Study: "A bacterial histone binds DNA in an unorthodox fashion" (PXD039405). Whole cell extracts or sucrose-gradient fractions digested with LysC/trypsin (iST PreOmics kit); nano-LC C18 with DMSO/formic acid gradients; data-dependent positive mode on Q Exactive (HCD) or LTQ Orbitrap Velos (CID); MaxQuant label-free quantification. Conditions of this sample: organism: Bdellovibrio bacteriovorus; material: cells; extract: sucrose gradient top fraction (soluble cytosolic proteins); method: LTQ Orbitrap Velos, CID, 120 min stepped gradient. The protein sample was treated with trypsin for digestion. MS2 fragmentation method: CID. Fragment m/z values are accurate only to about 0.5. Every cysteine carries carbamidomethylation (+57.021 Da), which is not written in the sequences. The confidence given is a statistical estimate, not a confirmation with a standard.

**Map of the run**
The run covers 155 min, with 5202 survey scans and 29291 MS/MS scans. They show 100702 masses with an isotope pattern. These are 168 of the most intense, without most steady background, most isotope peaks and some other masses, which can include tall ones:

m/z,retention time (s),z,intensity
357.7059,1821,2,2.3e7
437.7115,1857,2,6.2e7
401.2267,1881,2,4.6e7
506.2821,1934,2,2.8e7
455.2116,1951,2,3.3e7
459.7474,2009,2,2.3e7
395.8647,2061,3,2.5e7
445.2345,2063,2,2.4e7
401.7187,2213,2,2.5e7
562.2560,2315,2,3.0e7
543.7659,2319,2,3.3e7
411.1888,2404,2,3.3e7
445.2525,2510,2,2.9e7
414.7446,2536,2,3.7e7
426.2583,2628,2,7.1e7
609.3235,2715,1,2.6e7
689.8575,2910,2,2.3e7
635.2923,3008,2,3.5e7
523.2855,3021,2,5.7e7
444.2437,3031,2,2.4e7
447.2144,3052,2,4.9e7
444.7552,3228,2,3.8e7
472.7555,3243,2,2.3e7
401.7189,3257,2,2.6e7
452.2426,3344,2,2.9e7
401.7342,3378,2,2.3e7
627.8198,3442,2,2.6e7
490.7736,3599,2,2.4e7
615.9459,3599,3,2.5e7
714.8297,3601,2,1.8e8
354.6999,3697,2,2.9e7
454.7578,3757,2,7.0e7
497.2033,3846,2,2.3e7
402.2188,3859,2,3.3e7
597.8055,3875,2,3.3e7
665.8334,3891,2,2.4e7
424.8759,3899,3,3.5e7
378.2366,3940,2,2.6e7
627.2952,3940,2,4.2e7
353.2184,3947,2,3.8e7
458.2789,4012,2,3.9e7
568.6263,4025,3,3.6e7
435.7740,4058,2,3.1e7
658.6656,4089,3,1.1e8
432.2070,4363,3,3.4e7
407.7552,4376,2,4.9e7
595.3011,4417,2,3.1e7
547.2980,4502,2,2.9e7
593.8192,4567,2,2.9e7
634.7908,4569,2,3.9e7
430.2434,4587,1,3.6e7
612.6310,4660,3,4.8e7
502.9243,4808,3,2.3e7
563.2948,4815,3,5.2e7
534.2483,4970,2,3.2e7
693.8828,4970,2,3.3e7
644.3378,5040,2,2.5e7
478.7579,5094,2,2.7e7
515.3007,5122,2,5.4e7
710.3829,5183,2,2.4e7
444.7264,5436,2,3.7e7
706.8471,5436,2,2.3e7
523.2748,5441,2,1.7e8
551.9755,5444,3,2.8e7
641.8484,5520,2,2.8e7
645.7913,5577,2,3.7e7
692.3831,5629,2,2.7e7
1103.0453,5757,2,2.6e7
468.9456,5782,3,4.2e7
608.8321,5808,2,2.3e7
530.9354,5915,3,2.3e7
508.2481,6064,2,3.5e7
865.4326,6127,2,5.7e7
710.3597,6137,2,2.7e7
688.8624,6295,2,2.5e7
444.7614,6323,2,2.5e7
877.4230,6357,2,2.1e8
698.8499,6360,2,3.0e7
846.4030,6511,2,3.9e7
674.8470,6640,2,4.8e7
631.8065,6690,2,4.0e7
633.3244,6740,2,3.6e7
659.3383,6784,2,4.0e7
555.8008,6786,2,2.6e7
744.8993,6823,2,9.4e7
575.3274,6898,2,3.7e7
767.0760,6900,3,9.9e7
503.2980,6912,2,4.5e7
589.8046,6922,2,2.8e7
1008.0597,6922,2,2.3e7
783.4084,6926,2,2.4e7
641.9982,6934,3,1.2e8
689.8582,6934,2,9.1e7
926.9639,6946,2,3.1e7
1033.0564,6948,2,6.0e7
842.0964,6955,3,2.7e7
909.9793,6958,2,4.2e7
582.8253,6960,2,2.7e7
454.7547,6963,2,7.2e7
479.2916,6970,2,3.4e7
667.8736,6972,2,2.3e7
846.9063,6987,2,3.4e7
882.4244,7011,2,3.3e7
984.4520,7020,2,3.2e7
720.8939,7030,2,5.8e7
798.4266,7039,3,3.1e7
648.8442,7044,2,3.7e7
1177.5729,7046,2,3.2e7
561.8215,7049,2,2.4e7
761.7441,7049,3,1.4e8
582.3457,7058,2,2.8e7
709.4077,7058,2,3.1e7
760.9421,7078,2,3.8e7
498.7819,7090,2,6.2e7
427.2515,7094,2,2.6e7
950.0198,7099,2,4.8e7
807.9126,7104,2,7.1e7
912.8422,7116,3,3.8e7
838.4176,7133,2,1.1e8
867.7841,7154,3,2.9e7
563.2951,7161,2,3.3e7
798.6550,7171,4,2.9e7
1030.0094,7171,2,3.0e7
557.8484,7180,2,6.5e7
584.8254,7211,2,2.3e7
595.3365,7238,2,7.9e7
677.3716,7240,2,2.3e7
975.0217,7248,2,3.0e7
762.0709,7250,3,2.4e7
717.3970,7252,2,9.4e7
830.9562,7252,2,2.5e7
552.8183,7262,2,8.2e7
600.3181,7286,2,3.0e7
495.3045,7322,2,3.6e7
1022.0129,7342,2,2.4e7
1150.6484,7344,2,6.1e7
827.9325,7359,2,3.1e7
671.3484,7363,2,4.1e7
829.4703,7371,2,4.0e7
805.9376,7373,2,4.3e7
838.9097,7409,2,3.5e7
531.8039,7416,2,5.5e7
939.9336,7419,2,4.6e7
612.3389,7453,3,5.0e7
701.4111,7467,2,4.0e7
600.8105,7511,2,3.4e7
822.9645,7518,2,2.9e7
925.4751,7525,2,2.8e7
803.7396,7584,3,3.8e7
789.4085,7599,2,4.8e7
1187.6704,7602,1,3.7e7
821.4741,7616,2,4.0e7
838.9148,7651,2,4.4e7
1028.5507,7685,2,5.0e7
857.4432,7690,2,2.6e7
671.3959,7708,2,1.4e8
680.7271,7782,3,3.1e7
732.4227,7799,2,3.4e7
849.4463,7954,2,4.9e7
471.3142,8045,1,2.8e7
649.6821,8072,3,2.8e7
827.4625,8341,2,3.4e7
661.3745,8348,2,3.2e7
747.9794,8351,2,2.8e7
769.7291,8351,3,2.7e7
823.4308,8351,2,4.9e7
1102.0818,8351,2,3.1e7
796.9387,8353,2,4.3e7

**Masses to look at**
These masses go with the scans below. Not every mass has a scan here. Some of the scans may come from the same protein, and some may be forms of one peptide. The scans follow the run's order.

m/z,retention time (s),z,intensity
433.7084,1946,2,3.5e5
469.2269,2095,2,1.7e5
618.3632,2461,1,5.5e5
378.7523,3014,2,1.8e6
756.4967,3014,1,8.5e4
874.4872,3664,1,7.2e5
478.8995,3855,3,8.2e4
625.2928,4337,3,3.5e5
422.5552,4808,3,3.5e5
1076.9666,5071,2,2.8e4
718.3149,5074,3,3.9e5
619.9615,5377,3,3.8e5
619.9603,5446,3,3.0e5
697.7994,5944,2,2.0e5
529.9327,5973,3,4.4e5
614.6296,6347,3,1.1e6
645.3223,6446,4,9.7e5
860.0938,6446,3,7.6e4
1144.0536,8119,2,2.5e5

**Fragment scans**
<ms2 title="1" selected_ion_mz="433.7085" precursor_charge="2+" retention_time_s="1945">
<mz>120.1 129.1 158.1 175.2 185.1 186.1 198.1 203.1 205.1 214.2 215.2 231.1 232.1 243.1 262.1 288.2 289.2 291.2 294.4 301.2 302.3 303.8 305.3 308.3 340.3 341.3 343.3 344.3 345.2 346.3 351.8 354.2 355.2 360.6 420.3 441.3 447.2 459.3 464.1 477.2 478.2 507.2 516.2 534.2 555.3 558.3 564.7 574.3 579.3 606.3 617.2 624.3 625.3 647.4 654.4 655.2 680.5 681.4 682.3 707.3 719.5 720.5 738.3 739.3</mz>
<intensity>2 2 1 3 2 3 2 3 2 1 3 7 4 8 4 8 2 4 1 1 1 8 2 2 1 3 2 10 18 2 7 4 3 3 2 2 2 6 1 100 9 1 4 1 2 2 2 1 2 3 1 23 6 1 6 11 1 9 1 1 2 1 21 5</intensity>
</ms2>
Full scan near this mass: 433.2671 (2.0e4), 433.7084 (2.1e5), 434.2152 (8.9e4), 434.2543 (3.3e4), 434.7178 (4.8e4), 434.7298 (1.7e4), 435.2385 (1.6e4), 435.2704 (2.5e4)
Matches:
1. GAGGFGSTGR	0.99
Protein: Deoxyuridine 5'-triphosphate nucleotidohydrolase (dut, P61906)
Ions assigned: y5 at 477.2, y6 at 624.3, y8 at 738.3, y5 M+1 at 478.2, y7 at 681.4, y6-H2O^2+ at 303.8, b4 at 243.1, y5-H2O at 459.3, y6 M+1 at 625.3, y8 M+1 at 739.3, b7-H2O at 516.2, y2 at 232.1, y6-H2O at 606.3, y1 at 175.2, b3 at 186.1, y7^2+ at 341.3, b6 at 447.2, imm(F) at 120.1, y7 M+1 at 682.3

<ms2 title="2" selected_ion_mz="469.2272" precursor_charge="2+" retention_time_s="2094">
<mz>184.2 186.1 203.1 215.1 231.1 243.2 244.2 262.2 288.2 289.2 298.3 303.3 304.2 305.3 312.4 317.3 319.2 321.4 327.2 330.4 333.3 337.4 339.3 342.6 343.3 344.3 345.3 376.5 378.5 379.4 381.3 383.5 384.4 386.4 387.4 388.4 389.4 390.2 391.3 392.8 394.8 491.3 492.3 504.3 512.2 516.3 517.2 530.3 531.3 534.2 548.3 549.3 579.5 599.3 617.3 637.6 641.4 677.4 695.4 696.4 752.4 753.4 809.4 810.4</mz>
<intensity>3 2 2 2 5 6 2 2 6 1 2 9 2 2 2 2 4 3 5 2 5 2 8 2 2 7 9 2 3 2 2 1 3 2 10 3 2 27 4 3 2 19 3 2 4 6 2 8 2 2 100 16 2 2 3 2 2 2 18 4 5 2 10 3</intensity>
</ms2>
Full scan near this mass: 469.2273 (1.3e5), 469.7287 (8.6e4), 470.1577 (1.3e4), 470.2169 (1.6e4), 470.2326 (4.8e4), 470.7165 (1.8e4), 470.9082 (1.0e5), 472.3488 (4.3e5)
Compared with scan 1, the neutral mass is about 71.04 Da heavier. Recurring here: scan 1's b4. Moved by the same mass: scan 1's y2 to 303.3 (y3 here), y5 to 548.3 (y6 here), y6 to 695.4 (y7 here), y7 to 752.4 (y8 here), y8 to 809.4 (y9 here).
Matches:
1. GAGGFGSTGRA	0.98
Protein: Deoxyuridine 5'-triphosphate nucleotidohydrolase (dut, P61906)
Ions assigned: y6 at 548.3, b5 at 390.2, y5 at 491.3, y7 at 695.4, y6 M+1 at 549.3, y9 at 809.4, y4-NH3 at 387.4, y3 at 303.3, y6-H2O at 530.3, b7-H2O at 516.3, b4 at 243.2, y8 at 752.4, y7 M+1 at 696.4, b5 M+1 at 391.3, y9 M+1 at 810.4, y5 M+1 at 492.3, b8-H2O at 617.3, y4-NH3 M+1 at 388.4, a4 at 215.1, y8 M+1 at 753.4, b7-H2O M+1 at 517.2

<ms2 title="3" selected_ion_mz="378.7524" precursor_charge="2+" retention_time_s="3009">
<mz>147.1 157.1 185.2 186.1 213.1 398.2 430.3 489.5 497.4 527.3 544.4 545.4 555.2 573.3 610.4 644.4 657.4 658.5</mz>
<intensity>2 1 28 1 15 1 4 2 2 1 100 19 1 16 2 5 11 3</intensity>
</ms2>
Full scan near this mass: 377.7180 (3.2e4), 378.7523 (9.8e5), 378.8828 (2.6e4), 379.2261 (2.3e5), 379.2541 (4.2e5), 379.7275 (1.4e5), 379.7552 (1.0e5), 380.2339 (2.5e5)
Matches:
1. VINAVIK	0.99
Protein: Putative transcriptional regulator (Bd3101, Q6MIQ0)
Ions assigned: y5 at 544.4, a2 at 185.2, y5 M+1 at 545.4, b2 at 213.1, y6 at 657.4, y4 at 430.3, y6 M+1 at 658.5, b6 at 610.4, b5 at 497.4, b4 at 398.2

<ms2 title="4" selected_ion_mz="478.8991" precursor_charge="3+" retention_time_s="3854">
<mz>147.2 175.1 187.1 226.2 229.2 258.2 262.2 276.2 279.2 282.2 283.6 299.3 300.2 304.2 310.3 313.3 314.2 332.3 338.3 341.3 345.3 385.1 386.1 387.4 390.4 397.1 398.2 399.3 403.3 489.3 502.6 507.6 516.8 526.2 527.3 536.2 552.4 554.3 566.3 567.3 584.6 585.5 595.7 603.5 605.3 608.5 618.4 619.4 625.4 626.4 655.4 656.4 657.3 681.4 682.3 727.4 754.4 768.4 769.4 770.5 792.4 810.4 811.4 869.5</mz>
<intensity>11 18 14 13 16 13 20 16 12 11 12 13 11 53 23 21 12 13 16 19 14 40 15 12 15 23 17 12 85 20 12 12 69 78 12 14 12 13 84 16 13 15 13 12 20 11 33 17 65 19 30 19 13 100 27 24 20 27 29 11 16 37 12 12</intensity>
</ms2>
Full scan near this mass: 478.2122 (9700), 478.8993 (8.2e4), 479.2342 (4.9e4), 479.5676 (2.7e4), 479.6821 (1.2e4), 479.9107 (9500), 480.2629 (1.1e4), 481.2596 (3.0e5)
Matches:
1. KGGPGEVEDYVER	0.99
Protein: Motility protein B (motB, Q6URI0)
Ions assigned: y5 at 681.4, y3 at 403.3, y4 at 566.3, b6 at 526.2, b10^2+ at 516.8, b7 or y11^2+ at 625.4, y2 at 304.2, y6 at 810.4, y5 M+1 at 682.3, b7^2+ at 313.3, b8 at 754.4, y5^2+ at 341.3, y1 at 175.1, y4 M+1 at 567.3, b3-NH3 at 226.2, y6 M+1 at 811.4, b9 at 869.5, b6 M+1 at 527.3

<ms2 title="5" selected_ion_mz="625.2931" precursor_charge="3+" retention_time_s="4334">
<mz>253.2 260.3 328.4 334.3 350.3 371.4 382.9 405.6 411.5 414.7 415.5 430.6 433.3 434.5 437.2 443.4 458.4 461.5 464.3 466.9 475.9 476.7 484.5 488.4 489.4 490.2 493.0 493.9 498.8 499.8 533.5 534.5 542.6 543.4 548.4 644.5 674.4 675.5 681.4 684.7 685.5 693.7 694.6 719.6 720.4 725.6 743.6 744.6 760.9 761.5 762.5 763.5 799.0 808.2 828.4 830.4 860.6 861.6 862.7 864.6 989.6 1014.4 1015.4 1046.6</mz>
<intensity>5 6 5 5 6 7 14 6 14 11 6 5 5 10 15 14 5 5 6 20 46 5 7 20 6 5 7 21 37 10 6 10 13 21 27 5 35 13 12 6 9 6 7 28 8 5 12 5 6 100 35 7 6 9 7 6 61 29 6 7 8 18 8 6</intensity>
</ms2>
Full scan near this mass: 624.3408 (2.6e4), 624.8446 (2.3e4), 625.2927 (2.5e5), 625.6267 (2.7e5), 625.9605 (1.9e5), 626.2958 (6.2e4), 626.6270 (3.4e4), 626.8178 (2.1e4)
Matches:
1. SPHDPM[Oxidation]M[Oxidation]GEVSSVVEIK	0.99
Protein: Putative transcriptional regulator (Bd3101, Q6MIQ0)
Ions assigned: y7 at 761.5, y8 at 860.6, b9-H2O^2+ at 498.8, y6 at 674.4, y7 M+1 at 762.5, y8 M+1 at 861.6, y13^2+ at 719.6, b10-H2O^2+ at 548.4, y4 at 488.4, b9 at 1014.4, b4 at 437.2, b8^2+ at 443.4, y6 M+1 at 675.5, b6 at 681.4, b14^2+ at 743.6, b7^2+ at 414.7, b8-H2O^2+ at 434.5, b15^2+ at 808.2, y9 at 989.6, b9 M+1 at 1015.4, b7 at 828.4, b16^2+ at 864.6, y10 at 1046.6, y2 at 260.3, y4 M+1 at 489.4, b12^2+ at 644.5

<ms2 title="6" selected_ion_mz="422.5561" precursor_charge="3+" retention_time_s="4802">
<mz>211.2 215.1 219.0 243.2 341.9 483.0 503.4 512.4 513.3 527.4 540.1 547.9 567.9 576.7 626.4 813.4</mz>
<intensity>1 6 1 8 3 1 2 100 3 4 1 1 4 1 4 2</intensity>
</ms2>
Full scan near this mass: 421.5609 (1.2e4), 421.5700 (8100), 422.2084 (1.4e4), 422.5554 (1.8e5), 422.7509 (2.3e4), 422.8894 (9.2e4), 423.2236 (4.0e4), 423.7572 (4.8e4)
Matches:
1. IEPIVEWHDK	0.90
Protein: Thiol:disulfide interchange protein (dsbD, Q6MIB0)
Ions assigned: y8^2+ at 512.4, b2 at 243.2, a2 at 215.1, y9-H2O^2+ at 567.9, y6 at 813.4

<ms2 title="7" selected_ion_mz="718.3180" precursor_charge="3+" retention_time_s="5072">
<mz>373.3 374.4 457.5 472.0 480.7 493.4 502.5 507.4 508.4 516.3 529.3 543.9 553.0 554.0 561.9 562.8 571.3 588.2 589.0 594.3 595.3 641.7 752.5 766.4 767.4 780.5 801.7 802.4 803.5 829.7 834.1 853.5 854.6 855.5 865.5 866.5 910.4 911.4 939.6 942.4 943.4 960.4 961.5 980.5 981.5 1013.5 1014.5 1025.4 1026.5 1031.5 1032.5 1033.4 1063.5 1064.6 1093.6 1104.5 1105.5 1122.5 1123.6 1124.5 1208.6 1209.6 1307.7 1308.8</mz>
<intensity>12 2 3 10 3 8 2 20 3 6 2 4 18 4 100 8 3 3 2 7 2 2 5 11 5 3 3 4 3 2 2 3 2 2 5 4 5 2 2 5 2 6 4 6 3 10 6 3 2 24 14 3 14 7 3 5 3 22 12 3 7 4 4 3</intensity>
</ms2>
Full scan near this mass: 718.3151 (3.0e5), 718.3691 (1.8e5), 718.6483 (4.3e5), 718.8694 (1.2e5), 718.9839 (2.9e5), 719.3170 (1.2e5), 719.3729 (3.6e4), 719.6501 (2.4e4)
Matches:
1. SHVYWEGTAPDGSGDGNFTR	0.99
Protein: Methyltransferase (Bd0975, Q6MP88)
Ions assigned: y11^2+ at 561.9, b9 at 1031.5, y11 at 1122.5, b9-H2O^2+ at 507.4, y11-H2O^2+ at 553.0, b9 M+1 at 1032.5, y11 M+1 at 1123.6, y7 at 766.4, b9-H2O at 1013.5, b8-H2O^2+ at 472.0, y5 at 594.3, b8 at 960.4, b9-H2O M+1 at 1014.5, b8-H2O at 942.4, y11-H2O at 1104.5, y9 at 910.4, y7 M+1 at 767.4, b6 at 802.4, b8 M+1 at 961.5, y10 at 1025.4, y11-H2O M+1 at 1105.5, y8 at 853.5, b6 M+1 at 803.5, b15^2+ at 780.5, y5 M+1 at 595.3, y16^2+ at 834.1, y10 M+1 at 1026.5, y9 M+1 at 911.4, b8-H2O M+1 at 943.4

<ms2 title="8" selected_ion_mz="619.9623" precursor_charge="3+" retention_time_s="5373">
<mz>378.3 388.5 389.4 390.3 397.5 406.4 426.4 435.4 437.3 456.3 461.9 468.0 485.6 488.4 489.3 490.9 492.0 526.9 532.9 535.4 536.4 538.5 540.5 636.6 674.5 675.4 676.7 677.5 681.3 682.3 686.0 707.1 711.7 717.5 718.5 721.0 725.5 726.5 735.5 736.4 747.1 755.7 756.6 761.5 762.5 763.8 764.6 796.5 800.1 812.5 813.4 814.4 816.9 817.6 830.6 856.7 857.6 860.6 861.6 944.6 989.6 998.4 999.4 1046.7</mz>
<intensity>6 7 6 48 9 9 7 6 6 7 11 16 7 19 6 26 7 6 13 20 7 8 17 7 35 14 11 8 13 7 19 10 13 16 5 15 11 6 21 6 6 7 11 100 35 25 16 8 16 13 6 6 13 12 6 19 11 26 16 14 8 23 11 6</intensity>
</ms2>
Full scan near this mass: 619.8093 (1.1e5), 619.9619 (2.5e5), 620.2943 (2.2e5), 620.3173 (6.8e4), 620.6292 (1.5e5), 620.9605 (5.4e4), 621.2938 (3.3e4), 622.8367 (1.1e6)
Relative to scan 5, this peptide measures about 15.99 Da lighter. Recurring here: scan 5's b4, b6, y4, y6, y7, y8, y9 and y10. Moved by the same mass, divided by the ion's charge: that scan's b7 to 812.5, b8^2+ to 435.4, b9 to 998.4, b14^2+ to 735.5, b15^2+ to 800.1.
Matches:
1. SPHDPM[Oxidation]MGEVSSVVEIK	0.75
2. SPHDPMM[Oxidation]GEVSSVVEIK	0.25
Same sequence; the site is what is uncertain.
Protein: Putative transcriptional regulator (Bd3101, Q6MIQ0)
Ions assigned for the leading candidate: y7 at 761.5, y6 at 674.5, y7 M+1 at 762.5, y8 at 860.6, b9-H2O^2+ at 490.9, b9 at 998.4, b14^2+ at 735.5, y4 at 488.4, b16^2+ at 856.7, b13^2+ at 686.0, b10-H2O^2+ at 540.5, b15^2+ at 800.1, y8 M+1 at 861.6, y6 M+1 at 675.4, b6 at 681.3, b7 at 812.5, y13^2+ at 711.7, b9 M+1 at 999.4, y9 at 989.6, b6 M+1 at 682.3, b7 M+1 at 813.4, b8^2+ at 435.4, b4 at 437.3, y4 M+1 at 489.3, y10 at 1046.7

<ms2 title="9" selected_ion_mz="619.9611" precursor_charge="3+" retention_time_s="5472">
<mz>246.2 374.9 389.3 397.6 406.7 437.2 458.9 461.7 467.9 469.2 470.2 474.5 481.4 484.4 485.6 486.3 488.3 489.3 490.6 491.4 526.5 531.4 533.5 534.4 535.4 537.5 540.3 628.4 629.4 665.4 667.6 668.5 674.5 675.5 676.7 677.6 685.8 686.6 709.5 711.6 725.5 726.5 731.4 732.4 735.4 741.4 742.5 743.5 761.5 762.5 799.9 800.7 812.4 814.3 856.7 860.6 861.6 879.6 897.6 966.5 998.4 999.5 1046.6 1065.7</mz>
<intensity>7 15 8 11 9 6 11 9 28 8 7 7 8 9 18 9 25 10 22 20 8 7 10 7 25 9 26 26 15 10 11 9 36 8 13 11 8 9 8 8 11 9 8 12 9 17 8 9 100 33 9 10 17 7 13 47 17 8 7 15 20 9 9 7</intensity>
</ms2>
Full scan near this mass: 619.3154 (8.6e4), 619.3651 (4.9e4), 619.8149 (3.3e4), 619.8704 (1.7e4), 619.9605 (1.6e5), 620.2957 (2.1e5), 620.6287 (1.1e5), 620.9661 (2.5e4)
Compared with scan 5, the neutral mass is about 16.00 Da lighter. The peaks in common include scan 5's b4, y4, y6, y7, y8 and y10. Shifted by that mass, divided by the ion's charge: that scan's b6 to 665.4, b7 to 812.4, b7^2+ to 406.7, b9 to 998.4, b14^2+ to 735.4.
Matches:
1. SPHDPMM[Oxidation]GEVSSVVEIK	0.80
2. SPHDPM[Oxidation]MGEVSSVVEIK	0.15
Same sequence; the site is what is uncertain.
Protein: Putative transcriptional regulator (Bd3101, Q6MIQ0)
Ions assigned for the leading candidate: y7 at 761.5, y8 at 860.6, y6 at 674.5, y7 M+1 at 762.5, b10-H2O^2+ at 540.3, y4 at 488.3, b9 at 998.4, y8 M+1 at 861.6, b7 at 812.4, b16^2+ at 856.7, b6 at 665.4, y4 M+1 at 489.3, b7^2+ at 406.7, b15^2+ at 799.9, b9 M+1 at 999.5, b14^2+ at 735.4, y7-H2O at 743.5, y10 at 1046.6, y6 M+1 at 675.5, b13^2+ at 685.8, y3 at 389.3, y13^2+ at 711.6, b4 at 437.2

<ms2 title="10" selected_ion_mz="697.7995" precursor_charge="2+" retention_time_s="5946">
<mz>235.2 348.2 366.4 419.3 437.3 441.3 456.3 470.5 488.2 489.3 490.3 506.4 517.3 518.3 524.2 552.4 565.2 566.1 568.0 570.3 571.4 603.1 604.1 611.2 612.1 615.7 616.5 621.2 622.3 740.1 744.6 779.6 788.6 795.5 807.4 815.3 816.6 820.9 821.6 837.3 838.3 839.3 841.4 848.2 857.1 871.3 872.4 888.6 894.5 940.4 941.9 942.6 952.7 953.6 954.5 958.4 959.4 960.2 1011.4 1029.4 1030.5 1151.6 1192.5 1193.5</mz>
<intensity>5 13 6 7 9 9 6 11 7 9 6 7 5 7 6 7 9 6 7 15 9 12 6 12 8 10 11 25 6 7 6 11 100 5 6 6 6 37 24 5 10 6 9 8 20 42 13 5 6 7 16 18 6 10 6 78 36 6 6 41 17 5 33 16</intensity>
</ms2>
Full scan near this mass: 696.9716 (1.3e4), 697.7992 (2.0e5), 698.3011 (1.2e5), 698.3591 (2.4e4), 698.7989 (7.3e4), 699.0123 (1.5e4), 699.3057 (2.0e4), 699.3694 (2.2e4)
Matches:
1. TTYASWDEFM[Oxidation]K	0.99
Protein: RNA methyltransferase, TrmH family, group 1 (Bd3538, Q6MHK3)
Ions assigned: y7 at 958.4, y6 at 871.3, y8 at 1029.4, y7 M+1 at 959.4, y9 at 1192.5, y8 M+1 at 1030.5, y9 M+1 at 1193.5, y4 at 570.3, y6 M+1 at 872.4, b3-H2O at 348.2, b4 at 437.3, y3 at 441.3, y7-H2O at 940.4, b4-H2O at 419.3, y8-H2O at 1011.4, b7-H2O at 807.4, b5 at 524.2

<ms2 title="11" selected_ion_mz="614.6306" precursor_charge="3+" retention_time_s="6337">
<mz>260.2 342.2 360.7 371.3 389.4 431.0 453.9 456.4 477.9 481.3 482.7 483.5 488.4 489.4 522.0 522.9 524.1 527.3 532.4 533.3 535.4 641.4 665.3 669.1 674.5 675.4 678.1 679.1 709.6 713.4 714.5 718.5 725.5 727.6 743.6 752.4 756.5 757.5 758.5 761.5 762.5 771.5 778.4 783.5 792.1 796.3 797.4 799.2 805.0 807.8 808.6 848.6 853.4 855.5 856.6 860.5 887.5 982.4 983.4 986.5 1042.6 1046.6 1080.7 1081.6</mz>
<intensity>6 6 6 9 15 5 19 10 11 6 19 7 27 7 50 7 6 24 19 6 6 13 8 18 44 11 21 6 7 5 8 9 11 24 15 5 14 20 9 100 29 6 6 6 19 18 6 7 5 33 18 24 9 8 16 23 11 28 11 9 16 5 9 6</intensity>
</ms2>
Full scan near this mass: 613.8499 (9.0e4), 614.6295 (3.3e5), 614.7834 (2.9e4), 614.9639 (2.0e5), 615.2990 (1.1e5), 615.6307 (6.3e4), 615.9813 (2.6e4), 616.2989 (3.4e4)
Relative to scan 5, this peptide measures about 31.99 Da lighter. Shared peaks include scan 5's y2, y4, y6, y7, y8 and y10. Shifted by that mass, divided by the ion's charge: that scan's b7 to 796.3, b9 to 982.4, b14^2+ to 727.6, b15^2+ to 792.1, b16^2+ to 848.6.
Matches:
1. SPHDPMMGEVSSVVEIK	0.99
Protein: Putative transcriptional regulator (Bd3101, Q6MIQ0)
Ions assigned: y7 at 761.5, y6 at 674.5, y7 M+1 at 762.5, b9 at 982.4, y4 at 488.4, b16^2+ at 848.6, b14^2+ at 727.6, y8 at 860.5, b13^2+ at 678.1, b10-H2O^2+ at 532.4, b15^2+ at 792.1, b7 at 796.3, y3 at 389.4, y6 M+1 at 675.4, b9 M+1 at 983.4, b14-H2O^2+ at 718.5, b8 at 853.4, b6 at 665.3, y4 M+1 at 489.4, b7 M+1 at 797.4, y2 at 260.2, b7-H2O at 778.4, b10 at 1081.6, y8^2+ at 431.0, y10 at 1046.6

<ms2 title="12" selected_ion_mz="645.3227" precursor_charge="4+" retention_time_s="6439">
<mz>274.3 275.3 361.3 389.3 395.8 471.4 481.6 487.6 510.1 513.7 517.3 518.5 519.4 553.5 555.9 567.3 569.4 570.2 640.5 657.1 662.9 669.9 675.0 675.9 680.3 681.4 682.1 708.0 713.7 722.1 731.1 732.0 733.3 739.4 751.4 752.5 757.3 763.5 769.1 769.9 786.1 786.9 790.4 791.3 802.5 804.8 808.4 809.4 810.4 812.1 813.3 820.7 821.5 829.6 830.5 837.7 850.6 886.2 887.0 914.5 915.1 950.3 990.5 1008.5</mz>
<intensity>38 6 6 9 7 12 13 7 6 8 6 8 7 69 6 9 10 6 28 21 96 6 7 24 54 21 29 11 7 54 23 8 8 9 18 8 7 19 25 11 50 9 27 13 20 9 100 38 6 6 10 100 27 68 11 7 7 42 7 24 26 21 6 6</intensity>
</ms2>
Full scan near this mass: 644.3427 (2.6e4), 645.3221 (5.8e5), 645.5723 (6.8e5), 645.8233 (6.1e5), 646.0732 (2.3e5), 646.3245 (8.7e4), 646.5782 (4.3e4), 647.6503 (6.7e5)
Matches:
1. KLENFHGDLPQYQSLGASGFDVR	0.99
Protein: Deoxyuridine 5'-triphosphate nucleotidohydrolase (dut, P61906)
Ions assigned: b14-H2O^2+ at 820.7, y8 at 808.4, b18^3+ at 662.9, b14^3+ at 553.5, b14^2+ at 829.6, y6 at 680.3, b12^2+ at 722.1, b13^2+ at 786.1, b15^2+ at 886.2, y8 M+1 at 809.4, y2 at 274.3, b11^2+ at 640.5, y8-H2O at 790.4, b21^3+ or b6 at 769.1, b16^2+ at 914.5, b17^2+ at 950.3, y6 M+1 at 681.4, y7 at 751.4, y8-H2O M+1 at 791.3, b8^2+ at 471.4, y3 at 389.3, y7 M+1 at 752.5, y7-H2O at 733.3, y10 at 1008.5, y10-H2O at 990.5

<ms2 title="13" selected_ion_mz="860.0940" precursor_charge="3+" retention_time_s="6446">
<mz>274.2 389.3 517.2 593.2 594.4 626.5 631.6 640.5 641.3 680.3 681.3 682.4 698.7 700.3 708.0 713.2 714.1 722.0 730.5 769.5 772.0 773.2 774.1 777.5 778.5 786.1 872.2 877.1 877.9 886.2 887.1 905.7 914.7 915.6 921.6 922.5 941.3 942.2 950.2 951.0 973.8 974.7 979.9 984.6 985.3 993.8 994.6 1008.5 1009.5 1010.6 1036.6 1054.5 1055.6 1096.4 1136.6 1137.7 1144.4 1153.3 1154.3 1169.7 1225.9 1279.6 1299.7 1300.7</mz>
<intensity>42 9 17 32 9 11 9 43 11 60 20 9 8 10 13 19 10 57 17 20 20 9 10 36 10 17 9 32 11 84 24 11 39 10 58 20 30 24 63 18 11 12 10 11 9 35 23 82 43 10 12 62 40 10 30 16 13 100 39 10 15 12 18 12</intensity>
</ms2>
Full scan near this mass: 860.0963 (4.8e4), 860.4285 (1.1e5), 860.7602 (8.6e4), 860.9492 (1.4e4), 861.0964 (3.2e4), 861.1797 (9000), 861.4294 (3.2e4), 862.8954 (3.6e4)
The same neutral mass as scan 12, in a different charge state and at about the same time. Recurring here: scan 12's b13^2+, b15^2+, b16^2+, b17^2+, y2, y3, y6 and y10.
Matches:
1. KLENFHGDLPQYQSLGASGFDVR	0.99
Protein: Deoxyuridine 5'-triphosphate nucleotidohydrolase (dut, P61906)
Ions assigned: b21^2+ at 1153.3, b15^2+ at 886.2, y10 at 1008.5, b17^2+ at 950.2, b9 at 1054.5, y6 at 680.3, y9 at 921.6, b12^2+ at 722.0, y10 M+1 at 1009.5, b11^2+ at 640.5, y2 at 274.2, b9 M+1 at 1055.6, b16^2+ at 914.7, b18^2+ at 993.8, y5 at 593.2, y16^2+ at 877.1, y11 at 1136.6, b8 or b17-H2O^2+ at 941.3, b6 at 769.5, y6 M+1 at 681.3, y9 M+1 at 922.5, y12 at 1299.7, b13^2+ at 786.1, y11 M+1 at 1137.7, y22^2+ at 1225.9, b11 at 1279.6, y12 M+1 at 1300.7, b9-H2O at 1036.6, b18-H2O^2+ at 984.6, y17^2+ or b16-H2O^2+ at 905.7, y3 at 389.3, y5 M+1 at 594.4

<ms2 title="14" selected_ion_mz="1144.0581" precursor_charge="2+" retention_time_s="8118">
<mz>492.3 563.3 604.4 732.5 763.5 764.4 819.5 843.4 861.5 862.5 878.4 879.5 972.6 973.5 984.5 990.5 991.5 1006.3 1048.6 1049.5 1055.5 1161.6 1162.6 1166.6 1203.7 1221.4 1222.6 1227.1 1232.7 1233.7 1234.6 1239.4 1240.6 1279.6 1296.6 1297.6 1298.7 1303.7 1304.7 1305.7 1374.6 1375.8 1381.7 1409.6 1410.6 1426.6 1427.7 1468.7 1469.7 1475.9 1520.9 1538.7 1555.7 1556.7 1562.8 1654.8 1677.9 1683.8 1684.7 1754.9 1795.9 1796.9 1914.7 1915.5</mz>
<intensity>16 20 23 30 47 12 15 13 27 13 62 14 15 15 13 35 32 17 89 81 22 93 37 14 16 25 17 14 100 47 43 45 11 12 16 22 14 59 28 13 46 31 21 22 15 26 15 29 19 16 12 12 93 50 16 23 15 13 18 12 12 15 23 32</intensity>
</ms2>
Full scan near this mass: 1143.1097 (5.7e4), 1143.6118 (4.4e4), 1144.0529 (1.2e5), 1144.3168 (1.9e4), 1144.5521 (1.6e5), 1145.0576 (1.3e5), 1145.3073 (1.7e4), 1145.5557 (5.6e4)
Matches:
1. GSFLEVVSSM[Oxidation]LMEEQTELNK	0.90
Protein: Putative transcriptional regulator (Bd3101, Q6MIQ0)
Ions assigned: y13 at 1555.7, y13 M+1 at 1556.7, y10 at 1234.6, y8 at 990.5, y6 or b7 at 732.5, y12 at 1468.7, y7 at 861.5, b13 at 1426.6, y14 at 1654.8, y5 at 604.4, b12 at 1297.6, y11 at 1381.7, y12 M+1 at 1469.7, b13 M+1 at 1427.7, b8 at 819.5, y8-NH3 at 973.5, y8-H2O at 972.6, b12 M+1 at 1298.7, b11 at 1166.6, y7 M+1 at 862.5, y7-H2O at 843.4, b15 at 1683.8, b12-H2O at 1279.6, y13-NH3 at 1538.7

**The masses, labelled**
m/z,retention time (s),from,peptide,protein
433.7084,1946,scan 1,GAGGFGSTGR,dut
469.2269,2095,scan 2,GAGGFGSTGRA,dut
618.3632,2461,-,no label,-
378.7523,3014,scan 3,VINAVIK,Putative transcriptional regulator (Q6MIQ0)
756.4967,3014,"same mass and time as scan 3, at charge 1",VINAVIK,Putative transcriptional regulator (Q6MIQ0)
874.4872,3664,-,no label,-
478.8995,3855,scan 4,KGGPGEVEDYVER,motB
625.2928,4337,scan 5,SPHDPM[Oxidation]M[Oxidation]GEVSSVVEIK,Putative transcriptional regulator (Q6MIQ0)
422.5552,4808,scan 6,IEPIVEWHDK,dsbD
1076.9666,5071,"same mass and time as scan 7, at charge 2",SHVYWEGTAPDGSGDGNFTR,Methyltransferase (Q6MP88)
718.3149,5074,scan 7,SHVYWEGTAPDGSGDGNFTR,Methyltransferase (Q6MP88)
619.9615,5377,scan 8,SPHDPM[Oxidation]MGEVSSVVEIK (site uncertain),Putative transcriptional regulator (Q6MIQ0)
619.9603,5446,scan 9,SPHDPMM[Oxidation]GEVSSVVEIK (site uncertain),Putative transcriptional regulator (Q6MIQ0)
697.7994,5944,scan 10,TTYASWDEFM[Oxidation]K,"RNA methyltransferase, TrmH family, group 1 (Q6MHK3)"
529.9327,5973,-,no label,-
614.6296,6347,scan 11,SPHDPMMGEVSSVVEIK,Putative transcriptional regulator (Q6MIQ0)
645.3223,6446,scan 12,KLENFHGDLPQYQSLGASGFDVR,dut
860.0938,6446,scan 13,KLENFHGDLPQYQSLGASGFDVR,dut
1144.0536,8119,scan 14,GSFLEVVSSM[Oxidation]LMEEQTELNK,Putative transcriptional regulator (Q6MIQ0)

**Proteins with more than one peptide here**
- Scans 1, 2, 12 and 13: 3 peptides of Deoxyuridine 5'-triphosphate nucleotidohydrolase (dut, P61906). These scans cover residues 10-32 and 139-149 of its 149 residues.
- Scans 3, 5, 8, 9, 11 and 14: 3 peptides of Putative transcriptional regulator (Bd3101, Q6MIQ0). These scans cover residues 160-166, 189-205 and 220-239 of its 313 residues.